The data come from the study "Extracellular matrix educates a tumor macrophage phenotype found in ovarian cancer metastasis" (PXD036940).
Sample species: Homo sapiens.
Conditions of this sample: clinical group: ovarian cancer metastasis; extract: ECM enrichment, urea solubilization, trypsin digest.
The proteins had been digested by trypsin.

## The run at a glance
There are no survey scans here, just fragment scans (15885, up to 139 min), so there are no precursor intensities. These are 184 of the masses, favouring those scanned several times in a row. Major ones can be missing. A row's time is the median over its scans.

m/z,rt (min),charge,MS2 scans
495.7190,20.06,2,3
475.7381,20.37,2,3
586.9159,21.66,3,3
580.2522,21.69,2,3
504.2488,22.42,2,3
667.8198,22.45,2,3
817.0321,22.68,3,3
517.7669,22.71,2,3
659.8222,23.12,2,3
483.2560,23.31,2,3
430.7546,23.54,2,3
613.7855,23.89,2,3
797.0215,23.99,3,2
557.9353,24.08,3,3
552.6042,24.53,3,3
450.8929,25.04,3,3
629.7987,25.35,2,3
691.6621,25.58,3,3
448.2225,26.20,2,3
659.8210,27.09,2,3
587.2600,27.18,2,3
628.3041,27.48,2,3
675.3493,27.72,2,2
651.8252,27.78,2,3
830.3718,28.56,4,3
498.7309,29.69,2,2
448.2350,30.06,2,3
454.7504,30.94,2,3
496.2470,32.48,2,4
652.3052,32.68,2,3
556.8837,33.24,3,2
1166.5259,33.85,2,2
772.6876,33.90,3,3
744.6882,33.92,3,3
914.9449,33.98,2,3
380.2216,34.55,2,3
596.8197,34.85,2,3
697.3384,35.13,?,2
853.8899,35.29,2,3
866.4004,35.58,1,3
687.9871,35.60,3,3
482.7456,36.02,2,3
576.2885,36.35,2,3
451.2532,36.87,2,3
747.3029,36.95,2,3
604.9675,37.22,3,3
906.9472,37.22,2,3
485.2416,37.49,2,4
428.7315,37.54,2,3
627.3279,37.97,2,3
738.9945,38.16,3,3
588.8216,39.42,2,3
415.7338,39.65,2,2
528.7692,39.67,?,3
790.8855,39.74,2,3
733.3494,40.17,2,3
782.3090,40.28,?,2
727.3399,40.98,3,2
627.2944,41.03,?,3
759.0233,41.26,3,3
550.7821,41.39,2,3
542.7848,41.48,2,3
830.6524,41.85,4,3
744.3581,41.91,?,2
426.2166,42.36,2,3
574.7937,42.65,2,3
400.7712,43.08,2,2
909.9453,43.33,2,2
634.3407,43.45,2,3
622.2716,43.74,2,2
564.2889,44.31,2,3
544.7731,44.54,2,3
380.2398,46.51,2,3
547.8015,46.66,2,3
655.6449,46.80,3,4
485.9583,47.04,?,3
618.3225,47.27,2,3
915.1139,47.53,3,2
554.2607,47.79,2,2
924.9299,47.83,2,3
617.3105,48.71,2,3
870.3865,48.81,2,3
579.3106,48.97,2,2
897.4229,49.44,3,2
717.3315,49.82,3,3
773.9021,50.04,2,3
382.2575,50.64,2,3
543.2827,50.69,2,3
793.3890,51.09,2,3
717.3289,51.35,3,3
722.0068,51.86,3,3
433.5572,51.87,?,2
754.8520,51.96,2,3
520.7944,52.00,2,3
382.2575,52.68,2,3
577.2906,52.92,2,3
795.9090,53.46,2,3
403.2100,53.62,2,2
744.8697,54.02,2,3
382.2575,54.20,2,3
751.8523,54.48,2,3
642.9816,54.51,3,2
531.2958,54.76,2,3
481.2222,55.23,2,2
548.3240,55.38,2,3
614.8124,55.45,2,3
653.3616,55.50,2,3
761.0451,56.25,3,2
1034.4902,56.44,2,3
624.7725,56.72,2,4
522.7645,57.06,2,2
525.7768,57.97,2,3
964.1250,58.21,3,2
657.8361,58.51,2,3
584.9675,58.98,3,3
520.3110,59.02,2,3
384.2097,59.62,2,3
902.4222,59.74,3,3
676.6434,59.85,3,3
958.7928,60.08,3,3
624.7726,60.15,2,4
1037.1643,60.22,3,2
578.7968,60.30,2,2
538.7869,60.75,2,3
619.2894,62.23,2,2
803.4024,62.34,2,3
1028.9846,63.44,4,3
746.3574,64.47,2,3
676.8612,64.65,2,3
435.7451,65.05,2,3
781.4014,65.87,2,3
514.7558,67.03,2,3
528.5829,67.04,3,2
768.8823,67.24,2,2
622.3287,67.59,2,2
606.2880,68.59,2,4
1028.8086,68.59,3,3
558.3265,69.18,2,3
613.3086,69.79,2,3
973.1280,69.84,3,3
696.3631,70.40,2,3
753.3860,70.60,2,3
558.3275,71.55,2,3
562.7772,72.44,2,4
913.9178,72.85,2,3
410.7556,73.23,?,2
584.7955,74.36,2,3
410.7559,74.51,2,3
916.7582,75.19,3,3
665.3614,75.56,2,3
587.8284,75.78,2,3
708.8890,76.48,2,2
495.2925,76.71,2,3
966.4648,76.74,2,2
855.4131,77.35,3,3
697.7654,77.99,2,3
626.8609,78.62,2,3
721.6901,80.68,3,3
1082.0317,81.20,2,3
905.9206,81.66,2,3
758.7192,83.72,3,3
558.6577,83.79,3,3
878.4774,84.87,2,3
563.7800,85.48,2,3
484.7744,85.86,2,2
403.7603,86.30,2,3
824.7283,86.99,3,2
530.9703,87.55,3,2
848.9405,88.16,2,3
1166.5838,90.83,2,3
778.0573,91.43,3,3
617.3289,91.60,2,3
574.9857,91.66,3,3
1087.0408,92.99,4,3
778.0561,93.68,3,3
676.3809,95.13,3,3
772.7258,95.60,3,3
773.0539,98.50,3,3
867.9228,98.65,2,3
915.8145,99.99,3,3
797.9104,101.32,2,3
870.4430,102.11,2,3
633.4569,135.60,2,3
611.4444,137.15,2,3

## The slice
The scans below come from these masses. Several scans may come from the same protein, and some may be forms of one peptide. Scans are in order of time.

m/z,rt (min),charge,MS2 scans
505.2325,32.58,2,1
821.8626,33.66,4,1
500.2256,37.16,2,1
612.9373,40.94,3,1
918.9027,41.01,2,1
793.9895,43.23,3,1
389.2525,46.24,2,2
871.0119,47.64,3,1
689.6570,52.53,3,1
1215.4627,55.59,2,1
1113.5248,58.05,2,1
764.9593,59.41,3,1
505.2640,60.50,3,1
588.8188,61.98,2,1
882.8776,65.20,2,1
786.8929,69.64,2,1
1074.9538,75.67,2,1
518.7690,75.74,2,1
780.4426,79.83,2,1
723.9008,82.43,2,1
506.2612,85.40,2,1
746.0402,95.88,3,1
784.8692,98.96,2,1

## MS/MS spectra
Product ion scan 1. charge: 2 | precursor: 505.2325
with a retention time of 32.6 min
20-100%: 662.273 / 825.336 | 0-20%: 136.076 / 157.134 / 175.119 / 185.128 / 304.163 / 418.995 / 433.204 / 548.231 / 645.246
Fragment ions: 175.119: y1 +R, 304.163: y2 +E, 433.204: y3 +E, 548.231: y4 +D, 662.273: y5 +N, 825.336: y6 +Y, 185.128: b2 +AL, 645.246: y5-NH3, 157.134: a2, 136.076: Y immonium
Candidate sequences:
- ALYNDEER (near certain, 99%)

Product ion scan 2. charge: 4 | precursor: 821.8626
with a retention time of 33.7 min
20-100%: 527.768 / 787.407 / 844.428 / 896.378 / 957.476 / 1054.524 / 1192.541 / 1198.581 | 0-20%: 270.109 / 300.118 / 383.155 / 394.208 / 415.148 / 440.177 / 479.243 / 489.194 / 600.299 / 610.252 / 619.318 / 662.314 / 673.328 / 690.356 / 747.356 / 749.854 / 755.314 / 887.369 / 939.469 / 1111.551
Fragment ions: 619.318: y6, 690.356: y7 +A, 787.407: y8 +P, 394.208: y8^2+, 844.428: y9 +G, 957.476: y10 +P(ox), 479.243: y10^2+, 1054.524: y11 +P, 527.768: y11^2+, 1111.551: y12 +G, 662.314: y14^2+ +PD, 747.356: y16^2+ +P(ox)G, 896.378: b20^2+, 673.328: y7-NH3, 939.469: y10-H2O, 887.369: b20-H2O^2+, 270.109: GPD internal, 300.118: P(ox)GE internal, 383.155: P(ox)GPD internal, 415.148: DP(ox)GE internal, 440.177: P(ox)GPDG internal
Candidate sequences:
- GPAGPP(ox)GGP(ox)GDKGDP(ox)GEDGQP(ox)GPDGPP(ox)GPAGTTGQR (long shot, 30%)

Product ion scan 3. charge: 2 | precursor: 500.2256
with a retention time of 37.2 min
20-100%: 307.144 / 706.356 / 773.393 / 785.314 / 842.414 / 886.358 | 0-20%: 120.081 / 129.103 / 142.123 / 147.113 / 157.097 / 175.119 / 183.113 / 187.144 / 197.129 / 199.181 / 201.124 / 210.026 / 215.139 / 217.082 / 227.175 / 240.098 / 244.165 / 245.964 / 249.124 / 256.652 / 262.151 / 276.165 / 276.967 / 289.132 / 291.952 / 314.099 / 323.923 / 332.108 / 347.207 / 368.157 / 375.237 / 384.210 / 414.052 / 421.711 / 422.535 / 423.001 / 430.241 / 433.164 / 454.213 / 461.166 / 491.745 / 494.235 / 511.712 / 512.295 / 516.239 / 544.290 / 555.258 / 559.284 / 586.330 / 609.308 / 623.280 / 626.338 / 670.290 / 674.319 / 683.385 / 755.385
Fragment ions: 147.113: y1 +K, 307.144: y2 +C(cam), 454.213: y3 +F, 555.258: y4 +T, 670.290: y5 +D, 785.314: y6 +D, 886.358: y7 +T, 215.139: b2 +IT, 129.103: y1-H2O, 289.132: y2-H2O, 197.129: b2-H2O, 187.144: a2, 217.082: TD internal, 249.124: TF internal, 314.099: TDD-H2O internal, 332.108: TDD internal, 120.081: F immonium
Candidate sequences:
- ITDDTFC(cam)K (near certain, 99%)

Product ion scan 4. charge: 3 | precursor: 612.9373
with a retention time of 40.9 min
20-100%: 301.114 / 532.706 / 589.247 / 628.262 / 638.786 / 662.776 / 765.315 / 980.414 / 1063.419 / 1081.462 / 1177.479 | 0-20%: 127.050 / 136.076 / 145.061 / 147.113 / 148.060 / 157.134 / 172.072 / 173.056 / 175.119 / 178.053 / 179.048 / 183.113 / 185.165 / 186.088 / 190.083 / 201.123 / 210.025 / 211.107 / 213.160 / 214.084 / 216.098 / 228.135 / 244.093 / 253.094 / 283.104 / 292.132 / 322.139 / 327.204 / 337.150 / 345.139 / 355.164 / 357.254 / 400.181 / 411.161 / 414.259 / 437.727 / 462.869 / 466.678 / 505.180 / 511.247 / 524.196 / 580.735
Fragment ions: 148.060: y1 +E, 628.262: y5, 765.315: y6 +H, 980.414: y8 +SQ, 1081.462: y9 +T, 662.776: y11^2+ +NE, 173.056: b2 +DG, 301.114: b3 +Q, 400.181: b4 +V, 283.104: b3-H2O, 145.061: a2, 185.165: VI-CO internal, 186.088: GQ internal, 213.160: VI internal, 216.098: SQ internal, 228.135: QV internal, 244.093: NE internal, 253.094: HD internal, 327.204: VIN internal, 345.139: NET internal, 505.180: HHDD internal
Candidate sequences:
- DGQVINETSQHHDDLE (near certain, 99%)

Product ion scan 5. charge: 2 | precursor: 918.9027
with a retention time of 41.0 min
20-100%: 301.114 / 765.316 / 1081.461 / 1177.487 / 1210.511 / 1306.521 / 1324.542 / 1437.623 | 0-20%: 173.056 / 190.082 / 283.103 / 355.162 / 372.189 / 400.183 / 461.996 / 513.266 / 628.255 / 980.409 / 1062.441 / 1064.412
Same neutral mass as scan 4, at another charge and at about the same time. Shared peaks include scan 4's b2, b3, b4, y5, y6, y8 and y9.
Fragment ions: 628.255: y5, 765.316: y6 +H, 980.409: y8 +SQ, 1081.461: y9 +T, 1324.542: y11 +NE, 1437.623: y12 +I, 173.056: b2 +DG, 301.114: b3 +Q, 400.183: b4 +V, 513.266: b5 +I, 1306.521: y11-H2O, 283.103: b3-H2O, 372.189: a4
Candidate sequences:
- DGQVINETSQHHDDLE (near certain, 99%)

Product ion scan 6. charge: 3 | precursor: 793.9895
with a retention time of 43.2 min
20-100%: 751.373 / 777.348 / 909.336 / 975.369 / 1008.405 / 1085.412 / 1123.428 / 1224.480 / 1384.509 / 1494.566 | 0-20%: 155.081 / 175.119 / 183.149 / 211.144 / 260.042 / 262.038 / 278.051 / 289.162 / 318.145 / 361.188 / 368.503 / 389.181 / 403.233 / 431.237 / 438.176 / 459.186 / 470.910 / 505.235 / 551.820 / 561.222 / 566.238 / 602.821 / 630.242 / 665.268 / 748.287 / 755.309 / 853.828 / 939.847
Fragment ions: 175.119: y1 +R, 289.162: y2 +N, 505.235: y4 +SE, 665.268: y5 +C(cam), 909.336: y7 +DE, 1008.405: y8 +V, 1123.428: y9 +D, 1224.480: y10 +T, 1384.509: y11 +C(cam), 853.828: y14^2+ +GHQ, 939.847: y16^2+ +GD, 975.369: y17^2+ +A, 1085.412: y19^2+ +GY, 211.144: b2 +LP, 1494.566: y12-H2O, 183.149: a2, 155.081: PG internal, 318.145: PGY internal, 389.181: PGYA internal, 438.176: DGHQ internal
Candidate sequences:
- LPGYAGDGHQC(cam)TDVDEC(cam)SENR (near certain, 99%)

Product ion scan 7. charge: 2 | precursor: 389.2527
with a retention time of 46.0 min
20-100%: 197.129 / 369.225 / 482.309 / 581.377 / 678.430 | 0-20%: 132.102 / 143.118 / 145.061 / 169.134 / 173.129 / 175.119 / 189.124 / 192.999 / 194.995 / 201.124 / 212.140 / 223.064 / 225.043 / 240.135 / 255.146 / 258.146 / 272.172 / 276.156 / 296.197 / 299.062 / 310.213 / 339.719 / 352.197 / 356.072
Fragment ions: 175.119: y1 +R, 272.172: y2 +P, 369.225: y3 +P, 482.309: y4 +I, 581.377: y5 +V, 678.430: y6 +P, 339.719: y6^2+, 197.129: b2 +VP, 296.197: b3 +V, 255.146: y2-NH3, 352.197: y3-NH3, 169.134: a2, 310.213: PVI internal
Candidate sequences:
- VPVIPPR (near certain, 99%)

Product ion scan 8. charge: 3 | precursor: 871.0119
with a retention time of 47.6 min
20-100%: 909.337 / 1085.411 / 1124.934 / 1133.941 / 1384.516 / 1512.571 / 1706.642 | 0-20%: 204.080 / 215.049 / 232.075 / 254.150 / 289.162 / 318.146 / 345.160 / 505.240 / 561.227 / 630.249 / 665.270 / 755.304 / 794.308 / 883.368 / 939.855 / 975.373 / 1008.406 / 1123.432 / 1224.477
Relative to scan 6, the neutral mass is about 231.07 Da heavier. Shared peaks include that scan's y7, y8, y9, y10, y11, y16^2+, y17^2+ and y19^2+.
Fragment ions: 289.162: y2 +NR, 505.240: y4 +SE, 665.270: y5 +C(cam), 794.308: y6 +E, 909.337: y7 +D, 1008.406: y8 +V, 1123.432: y9 +D, 1224.477: y10 +T, 1384.516: y11 +C(cam), 1512.571: y12 +Q, 1706.642: y14 +GH, 939.855: y16^2+ +GD, 975.373: y17^2+ +A, 1085.411: y19^2+ +GY, 1133.941: y20^2+ +P, 232.075: b2 +AC(cam), 345.160: b3 +L, 1124.934: y20-H2O^2+, 204.080: a2, 318.146: PGY internal, 561.227: PGYAGD internal
Candidate sequences:
- AC(cam)LPGYAGDGHQC(cam)TDVDEC(cam)SENR (near certain, 99%)

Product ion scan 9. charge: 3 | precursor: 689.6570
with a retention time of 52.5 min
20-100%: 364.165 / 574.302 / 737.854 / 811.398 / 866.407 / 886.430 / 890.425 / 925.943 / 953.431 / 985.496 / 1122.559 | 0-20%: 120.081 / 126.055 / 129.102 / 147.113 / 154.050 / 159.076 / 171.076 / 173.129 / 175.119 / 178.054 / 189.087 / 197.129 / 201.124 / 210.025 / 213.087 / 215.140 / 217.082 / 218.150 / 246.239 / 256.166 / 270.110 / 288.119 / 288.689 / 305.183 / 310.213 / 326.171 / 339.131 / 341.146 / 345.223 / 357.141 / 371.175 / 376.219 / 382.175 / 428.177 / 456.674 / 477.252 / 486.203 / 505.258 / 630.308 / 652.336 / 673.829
Fragment ions: 147.113: y1 +K, 218.150: y2 +A, 305.183: y3 +S, 376.219: y4 +A, 505.258: y5 +E, 652.336: y6 +F, 886.430: y8 +AY, 985.496: y9 +V, 1122.559: y10 +H, 630.308: y11^2+ +H, 673.829: y12^2+ +S, 737.854: y14^2+ +GA, 811.398: y15^2+ +F, 890.425: y17^2+ +SA, 925.943: y18^2+ +A, 217.082: b2 +SE, 288.119: b3 +A, 129.102: y1-H2O, 201.124: y2-NH3, 270.110: b3-H2O, 357.141: b4-H2O, 428.177: b5-H2O, 189.087: a2, 159.076: AS internal, 382.175: AYF internal, 120.081: F immonium
Candidate sequences:
- SEASAFGASHHVAYFEASAK (near certain, 99%)

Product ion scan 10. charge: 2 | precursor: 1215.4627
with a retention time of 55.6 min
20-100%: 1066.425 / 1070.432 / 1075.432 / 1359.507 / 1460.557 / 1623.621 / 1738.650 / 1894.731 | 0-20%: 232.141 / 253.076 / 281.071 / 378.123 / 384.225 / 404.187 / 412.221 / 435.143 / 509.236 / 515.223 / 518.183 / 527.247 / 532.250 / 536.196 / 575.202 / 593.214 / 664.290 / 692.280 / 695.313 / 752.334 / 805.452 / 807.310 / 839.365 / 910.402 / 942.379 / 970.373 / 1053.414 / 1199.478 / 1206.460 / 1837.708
Fragment ions: 232.141: y2 +GR, 404.187: y4 +GD, 532.250: y5 +Q, 695.313: y6 +Y, 752.334: y7 +G, 839.365: y8 +S, 910.402: y9 +A, 1070.432: y10 +C(cam), 1199.478: y11 +E, 1359.507: y12 +C(cam), 1460.557: y13 +T, 1623.621: y14 +Y, 1738.650: y15 +D, 1837.708: y16 +V, 1894.731: y17 +G, 1075.432: y20^2+ +PGT, 281.071: b2 +C(pyrocam)H, 378.123: b3 +P, 435.143: b4 +G, 536.196: b5 +T, 593.214: b6 +G, 692.280: b7 +V, 807.310: b8 +D, 970.373: b9 +Y, 515.223: y5-NH3, 1066.425: y20-H2O^2+, 518.183: b5-H2O, 575.202: b6-H2O, 1053.414: b10-H2O, 253.076: a2, 664.290: a7, 942.379: a9, 1206.460: prec-H2O^2+, 412.221: PGTGV internal, 527.247: PGTGVD internal
Candidate sequences:
- C(pyrocam)HPGTGVDYTC(cam)EC(cam)ASGYQGDGR (likely, 75%)

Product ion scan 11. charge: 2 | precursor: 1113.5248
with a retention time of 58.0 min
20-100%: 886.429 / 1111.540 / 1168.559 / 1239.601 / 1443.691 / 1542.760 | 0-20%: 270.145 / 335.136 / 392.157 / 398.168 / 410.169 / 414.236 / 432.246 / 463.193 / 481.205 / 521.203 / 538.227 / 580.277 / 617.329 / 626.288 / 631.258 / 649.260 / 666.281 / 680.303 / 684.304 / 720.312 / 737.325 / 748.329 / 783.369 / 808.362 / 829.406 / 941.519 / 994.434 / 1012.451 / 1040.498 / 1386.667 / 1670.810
Fragment ions: -
Candidate sequences: no confident match

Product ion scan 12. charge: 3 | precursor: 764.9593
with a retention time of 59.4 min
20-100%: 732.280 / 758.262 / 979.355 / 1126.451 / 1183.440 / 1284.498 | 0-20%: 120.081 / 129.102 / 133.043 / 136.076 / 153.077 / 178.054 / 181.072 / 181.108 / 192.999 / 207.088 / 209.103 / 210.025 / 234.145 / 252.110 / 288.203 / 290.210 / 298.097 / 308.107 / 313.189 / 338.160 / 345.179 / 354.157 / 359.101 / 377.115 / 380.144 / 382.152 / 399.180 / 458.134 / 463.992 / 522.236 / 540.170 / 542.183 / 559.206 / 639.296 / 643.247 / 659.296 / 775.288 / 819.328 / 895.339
Fragment ions: 234.145: y2 +SK, 522.236: y4 +C(cam)Q, 659.296: y5 +H, 819.328: y6 +C(cam), 979.355: y7 +C(cam), 1183.440: y9 +GF, 1284.498: y10 +T, 181.072: b1 +(carb)-H, 252.110: b2 +A, 399.180: b3 +F, 559.206: b4 +C(cam), 775.288: b6 +TD, 129.102: y1-H2O, 345.179: y3-NH3, 153.077: a1, 298.097: C(cam)H internal, 308.107: FC(cam) internal, 359.101: C(cam)TD-H2O internal, 377.115: C(cam)TD internal, 380.144: TDY internal, 120.081: F immonium, 133.043: C(cam) immonium, 136.076: Y immonium
Candidate sequences:
- (carb)-HAFC(cam)TDYATGFC(cam)C(cam)HC(cam)QSK (very likely, 90%)

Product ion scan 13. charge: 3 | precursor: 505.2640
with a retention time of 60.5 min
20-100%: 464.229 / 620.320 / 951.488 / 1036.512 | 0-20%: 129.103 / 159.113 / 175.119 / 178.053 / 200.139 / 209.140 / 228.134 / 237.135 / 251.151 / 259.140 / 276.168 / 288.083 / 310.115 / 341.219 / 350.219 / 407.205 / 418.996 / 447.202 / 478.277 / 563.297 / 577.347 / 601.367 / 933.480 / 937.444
Fragment ions: 175.119: y1 +R, 276.168: y2 +T, 407.205: y3 +M, 464.229: y4 +G, 563.297: y5 +V, 620.320: y6 +G, 937.444: y9 +TDT, 1036.512: y10 +V, 228.134: b2 +NL, 341.219: b3 +L, 478.277: b4 +H, 577.347: b5 +V, 951.488: b9, 259.140: y2-NH3, 447.202: y4-NH3, 933.480: b9-H2O, 200.139: a2, 209.140: HV-CO internal, 237.135: HV internal, 251.151: LH internal, 350.219: LHV internal
Candidate sequences:
- NLLHVTDTGVGMTR (near certain, 99%)

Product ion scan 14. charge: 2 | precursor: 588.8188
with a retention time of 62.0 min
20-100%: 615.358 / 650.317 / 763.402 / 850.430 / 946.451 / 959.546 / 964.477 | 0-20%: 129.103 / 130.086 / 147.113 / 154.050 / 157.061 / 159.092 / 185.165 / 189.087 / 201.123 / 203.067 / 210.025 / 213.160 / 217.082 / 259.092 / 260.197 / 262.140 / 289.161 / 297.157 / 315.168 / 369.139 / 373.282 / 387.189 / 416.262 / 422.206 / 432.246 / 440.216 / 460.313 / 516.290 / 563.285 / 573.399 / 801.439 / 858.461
Fragment ions: 147.113: y1 +K, 262.140: y2 +N(deam), 432.246: y4 +GI, 563.285: y5 +M, 650.317: y6 +S, 763.402: y7 +L, 850.430: y8 +S, 964.477: y9 +N, 213.160: b2 +VI, 129.103: y1-H2O, 130.086: y1-NH3, 185.165: a2, 201.123: SL internal, 297.157: INS-H2O internal, 315.168: INS internal
Candidate sequences:
- VINSLSMGIN(deam)K (near certain, 99%)

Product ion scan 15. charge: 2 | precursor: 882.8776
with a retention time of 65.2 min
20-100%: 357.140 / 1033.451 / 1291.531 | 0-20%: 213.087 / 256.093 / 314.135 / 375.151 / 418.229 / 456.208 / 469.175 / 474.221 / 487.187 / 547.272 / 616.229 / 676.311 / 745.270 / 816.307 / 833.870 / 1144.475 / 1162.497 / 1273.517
Fragment ions: 418.229: y4, 547.272: y5 +E, 676.311: y6 +E, 1033.451: y9 +PME, 1162.497: y10 +E, 1291.531: y11 +E, 375.151: b3 +(carb)-TET, 474.221: b4 +V, 1144.475: y10-H2O, 1273.517: y11-H2O, 256.093: b2-H2O, 357.140: b3-H2O, 456.208: b4-H2O, 487.187: EEPM internal, 616.229: PMEEE internal, 745.270: PMEEEE internal
Candidate sequences:
- (carb)-TETVEEPMEEEEAAK (very likely, 85%)

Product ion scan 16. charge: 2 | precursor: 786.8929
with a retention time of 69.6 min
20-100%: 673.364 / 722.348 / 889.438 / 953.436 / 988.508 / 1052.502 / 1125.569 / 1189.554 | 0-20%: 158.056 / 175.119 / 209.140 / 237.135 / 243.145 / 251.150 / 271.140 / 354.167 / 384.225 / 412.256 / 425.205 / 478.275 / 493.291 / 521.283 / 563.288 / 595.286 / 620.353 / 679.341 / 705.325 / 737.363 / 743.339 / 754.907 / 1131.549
Fragment ions: 175.119: y1 +R, 737.363: y7, 953.436: y9 +TD, 1052.502: y10 +V, 1189.554: y11 +H, 595.286: y11^2+, 158.056: b1 +(carb)-N, 271.140: b2 +L, 384.225: b3 +L, 521.283: b4 +H, 620.353: b5 +V, 673.364: y7-CH4SO, 889.438: y9-CH4SO, 988.508: y10-CH4SO, 1125.569: y11-CH4SO, 563.288: y11-CH4SO^2+, 243.145: a2, 493.291: a4
Candidate sequences:
- (carb)-NLLHVTDTGVGM(ox)TR (very likely, 85%)

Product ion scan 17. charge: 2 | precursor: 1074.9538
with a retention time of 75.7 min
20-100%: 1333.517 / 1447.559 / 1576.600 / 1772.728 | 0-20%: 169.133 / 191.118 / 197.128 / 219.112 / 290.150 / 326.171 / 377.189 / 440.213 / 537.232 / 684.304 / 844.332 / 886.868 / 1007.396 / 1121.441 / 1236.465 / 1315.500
Fragment ions: 537.232: y4, 684.304: y5 +F, 844.332: y6 +C(cam), 1007.396: y7 +Y, 1121.441: y8 +N, 1236.465: y9 +D, 1333.517: y10 +P, 1447.559: y11 +N, 1576.600: y12 +E, 886.868: y14^2+ +PV, 219.112: b2 +AF, 290.150: b3 +A, 1315.500: y10-H2O, 191.118: a2, 169.133: PV-CO internal, 197.128: PV internal, 326.171: PVE internal, 440.213: PVEN internal
Candidate sequences:
- AFASPVENPDNYC(cam)FC(cam)TEK (near certain, 99%)

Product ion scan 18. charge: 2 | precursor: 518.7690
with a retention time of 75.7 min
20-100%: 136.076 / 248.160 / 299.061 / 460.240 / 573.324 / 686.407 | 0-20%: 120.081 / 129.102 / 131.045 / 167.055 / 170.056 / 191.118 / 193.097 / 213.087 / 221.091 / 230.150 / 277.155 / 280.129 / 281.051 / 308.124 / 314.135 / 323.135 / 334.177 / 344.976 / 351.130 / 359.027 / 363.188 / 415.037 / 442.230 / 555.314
Fragment ions: 248.160: y2 +TK, 363.188: y3 +D, 460.240: y4 +P, 573.324: y5 +L, 686.407: y6 +L, 131.045: b1 +(carb)-S, 351.130: b3 +GY, 129.102: y1-H2O, 230.150: y2-H2O, 442.230: y4-H2O, 555.314: y5-H2O, 170.056: b2-H2O, 323.135: a3, 193.097: GY-CO internal, 213.087: PD internal, 221.091: GY internal, 277.155: YL internal, 314.135: PDT internal, 334.177: GYL internal, 136.076: Y immonium
Candidate sequences:
- (carb)-SGYLLPDTK (very likely, 90%)

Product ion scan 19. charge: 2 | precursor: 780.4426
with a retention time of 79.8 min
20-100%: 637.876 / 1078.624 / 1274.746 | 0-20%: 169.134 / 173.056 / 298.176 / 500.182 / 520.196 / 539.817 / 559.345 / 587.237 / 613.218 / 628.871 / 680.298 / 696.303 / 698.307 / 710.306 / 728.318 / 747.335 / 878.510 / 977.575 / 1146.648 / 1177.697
Fragment ions: 559.345: y5, 878.510: y7 +YR, 977.575: y8 +V, 1078.624: y9 +T, 539.817: y9^2+, 1177.697: y10 +V, 1274.746: y11 +P, 637.876: y11^2+, 173.056: b1 +(carb)-E, 628.871: y11-H2O^2+, 298.176: PVT internal
Candidate sequences:
- (carb)-EIPVTVYRPTLTK (very likely, 90%)

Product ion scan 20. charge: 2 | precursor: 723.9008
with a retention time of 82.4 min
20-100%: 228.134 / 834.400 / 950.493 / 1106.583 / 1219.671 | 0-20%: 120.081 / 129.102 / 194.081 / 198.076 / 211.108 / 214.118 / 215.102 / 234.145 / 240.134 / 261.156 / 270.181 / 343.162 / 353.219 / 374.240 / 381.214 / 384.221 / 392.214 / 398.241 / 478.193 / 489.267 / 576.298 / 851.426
Fragment ions: 261.156: y2 +NK, 374.240: y3 +I, 489.267: y4 +D, 576.298: y5 +S, 851.426: y7 +QF, 950.493: y8 +V, 1106.583: y10 +GV, 1219.671: y11 +I, 228.134: b2 +VQ, 398.241: b4 +IG, 129.102: y1-H2O, 834.400: y7-NH3, 211.108: b2-NH3, 381.214: b4-NH3, 270.181: IGV internal, 343.162: DIN internal, 478.193: QFSD internal, 120.081: F immonium
Candidate sequences:
- VQIGVVQFSDINK (near certain, 99%)

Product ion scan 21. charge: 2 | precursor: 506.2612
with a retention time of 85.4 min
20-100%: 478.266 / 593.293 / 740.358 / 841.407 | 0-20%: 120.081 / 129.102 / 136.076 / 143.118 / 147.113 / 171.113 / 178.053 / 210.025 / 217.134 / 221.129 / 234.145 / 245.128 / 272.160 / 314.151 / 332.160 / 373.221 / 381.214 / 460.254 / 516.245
Fragment ions: 147.113: y1 +K, 234.145: y2 +S, 381.214: y3 +F, 478.266: y4 +P, 593.293: y5 +D, 740.358: y6 +F, 841.407: y7 +T, 171.113: b2 +GL, 272.160: b3 +T, 129.102: y1-H2O, 460.254: y4-H2O, 516.245: b5-H2O, 143.118: a2, 217.134: PF-CO internal, 245.128: PF internal, 314.151: PFS-H2O internal, 332.160: PFS internal, 120.081: F immonium
Candidate sequences:
- GLTFDPFSK (near certain, 99%)

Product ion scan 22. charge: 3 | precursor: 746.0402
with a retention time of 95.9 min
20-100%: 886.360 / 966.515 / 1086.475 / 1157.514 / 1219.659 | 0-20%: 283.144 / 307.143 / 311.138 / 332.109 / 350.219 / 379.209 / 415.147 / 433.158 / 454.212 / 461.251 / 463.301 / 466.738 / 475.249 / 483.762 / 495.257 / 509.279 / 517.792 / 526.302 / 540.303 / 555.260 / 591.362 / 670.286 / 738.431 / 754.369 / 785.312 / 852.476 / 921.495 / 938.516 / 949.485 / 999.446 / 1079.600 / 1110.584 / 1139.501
Against scan 3, this peptide measures about 1236.66 Da heavier. The peaks in common include that scan's y2, y3, y4, y5, y6 and y7.
Fragment ions: 307.143: y2 +C(cam)K, 454.212: y3 +F, 555.260: y4 +T, 670.286: y5 +D, 785.312: y6 +D, 886.360: y7 +T, 999.446: y8 +I, 1086.475: y9 +S, 1157.514: y10 +A, 350.219: b3 +VIH, 463.301: b4 +L, 591.362: b5 +Q, 738.431: b6 +F, 852.476: b7 +N, 966.515: b8 +N, 483.762: b8^2+, 1079.600: b9 +I, 540.303: b9^2+, 1139.501: y10-H2O, 949.485: b8-NH3, 475.249: b8-NH3^2+, 1219.659: b11-H2O, 938.516: a8, 332.109: TDD internal, 379.209: HLQ internal, 433.158: TDDT internal
Candidate sequences:
- VIHLQFNNIASITDDTFC(cam)K (near certain, 99%)

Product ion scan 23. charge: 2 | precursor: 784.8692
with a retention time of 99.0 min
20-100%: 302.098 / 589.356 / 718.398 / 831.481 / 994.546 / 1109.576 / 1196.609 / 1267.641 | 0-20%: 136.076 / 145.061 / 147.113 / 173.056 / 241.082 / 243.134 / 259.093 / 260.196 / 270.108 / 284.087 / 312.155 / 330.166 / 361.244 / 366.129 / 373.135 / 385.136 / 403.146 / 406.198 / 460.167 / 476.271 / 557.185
Fragment ions: 147.113: y1 +K, 260.196: y2 +I, 361.244: y3 +T, 476.271: y4 +D, 589.356: y5 +L, 718.398: y6 +E, 831.481: y7 +L, 994.546: y8 +Y, 1109.576: y9 +D, 1196.609: y10 +S, 1267.641: y11 +A, 173.056: b1 +(carb)-E, 302.098: b2 +E, 373.135: b3 +A, 460.167: b4 +S, 284.087: b2-H2O, 557.185: b5-H2O, 145.061: a1, 243.134: LE internal, 312.155: LDT-H2O internal, 330.166: LDT internal, 366.129: SDY internal, 403.146: EASD internal, 406.198: YLE internal, 136.076: Y immonium
Candidate sequences:
- (carb)-EEASDYLELDTIK (very likely, 85%)

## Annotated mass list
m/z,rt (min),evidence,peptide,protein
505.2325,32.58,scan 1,ALYNDEER,NID2
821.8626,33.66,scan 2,GPAGPP(ox)GGP(ox)GDKGDP(ox)GEDGQP(ox)GPDGPP(ox)GPAGTTGQR (only a guess),"COL5A2, if the peptide is right"
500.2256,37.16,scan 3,ITDDTFC(cam)K,OGN
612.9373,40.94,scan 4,DGQVINETSQHHDDLE,VIM
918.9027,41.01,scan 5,DGQVINETSQHHDDLE,VIM
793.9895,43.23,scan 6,LPGYAGDGHQC(cam)TDVDEC(cam)SENR,NID2
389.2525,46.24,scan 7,VPVIPPR,PRELP
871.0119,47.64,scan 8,AC(cam)LPGYAGDGHQC(cam)TDVDEC(cam)SENR,NID2
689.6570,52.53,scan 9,SEASAFGASHHVAYFEASAK,RRAS
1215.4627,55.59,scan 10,C(pyrocam)HPGTGVDYTC(cam)EC(cam)ASGYQGDGR (uncertain),"NID2, if the peptide is right"
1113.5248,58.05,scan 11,unknown,-
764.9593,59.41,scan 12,(carb)-HAFC(cam)TDYATGFC(cam)C(cam)HC(cam)QSK,NID2
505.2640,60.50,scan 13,NLLHVTDTGVGMTR,HSP90B1
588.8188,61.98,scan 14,VINSLSMGIN(deam)K,COL6A6
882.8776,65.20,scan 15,(carb)-TETVEEPMEEEEAAK,HSP90B1
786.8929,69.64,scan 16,(carb)-NLLHVTDTGVGM(ox)TR,HSP90B1
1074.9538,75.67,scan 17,AFASPVENPDNYC(cam)FC(cam)TEK,CD36
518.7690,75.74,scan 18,(carb)-SGYLLPDTK,HSP90B1
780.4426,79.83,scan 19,(carb)-EIPVTVYRPTLTK,a variant or close relative of POSTN
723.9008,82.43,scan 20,VQIGVVQFSDINK,COL6A6
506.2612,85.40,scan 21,GLTFDPFSK,NID2
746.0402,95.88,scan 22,VIHLQFNNIASITDDTFC(cam)K,OGN
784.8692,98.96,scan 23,(carb)-EEASDYLELDTIK,HSP90B1

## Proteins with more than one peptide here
- Scans 1, 6, 8, 12 and 21: 5 peptides of Nidogen-2 (NID2, Q14112). These scans cover residues 498-515, 731-738, 878-900 and 1278-1286 of its 1375 residues. Scan 10 may belong here too.
- Scans 3 and 22: 2 peptides of Mimecan (OGN, P20774). These scans cover residues 238-256 of its 298 residues.
- Scans 13, 15, 16, 18 and 23: 4 peptides of Endoplasmin (HSP90B1, P14625). These scans cover residues 143-156, 253-265, 286-300 and 725-733 of its 803 residues.
- Scans 14 and 20: 2 peptides of Collagen alpha-6(VI) chain (COL6A6, A6NMZ7). These scans cover residues 279-289 and 659-671 of its 2263 residues.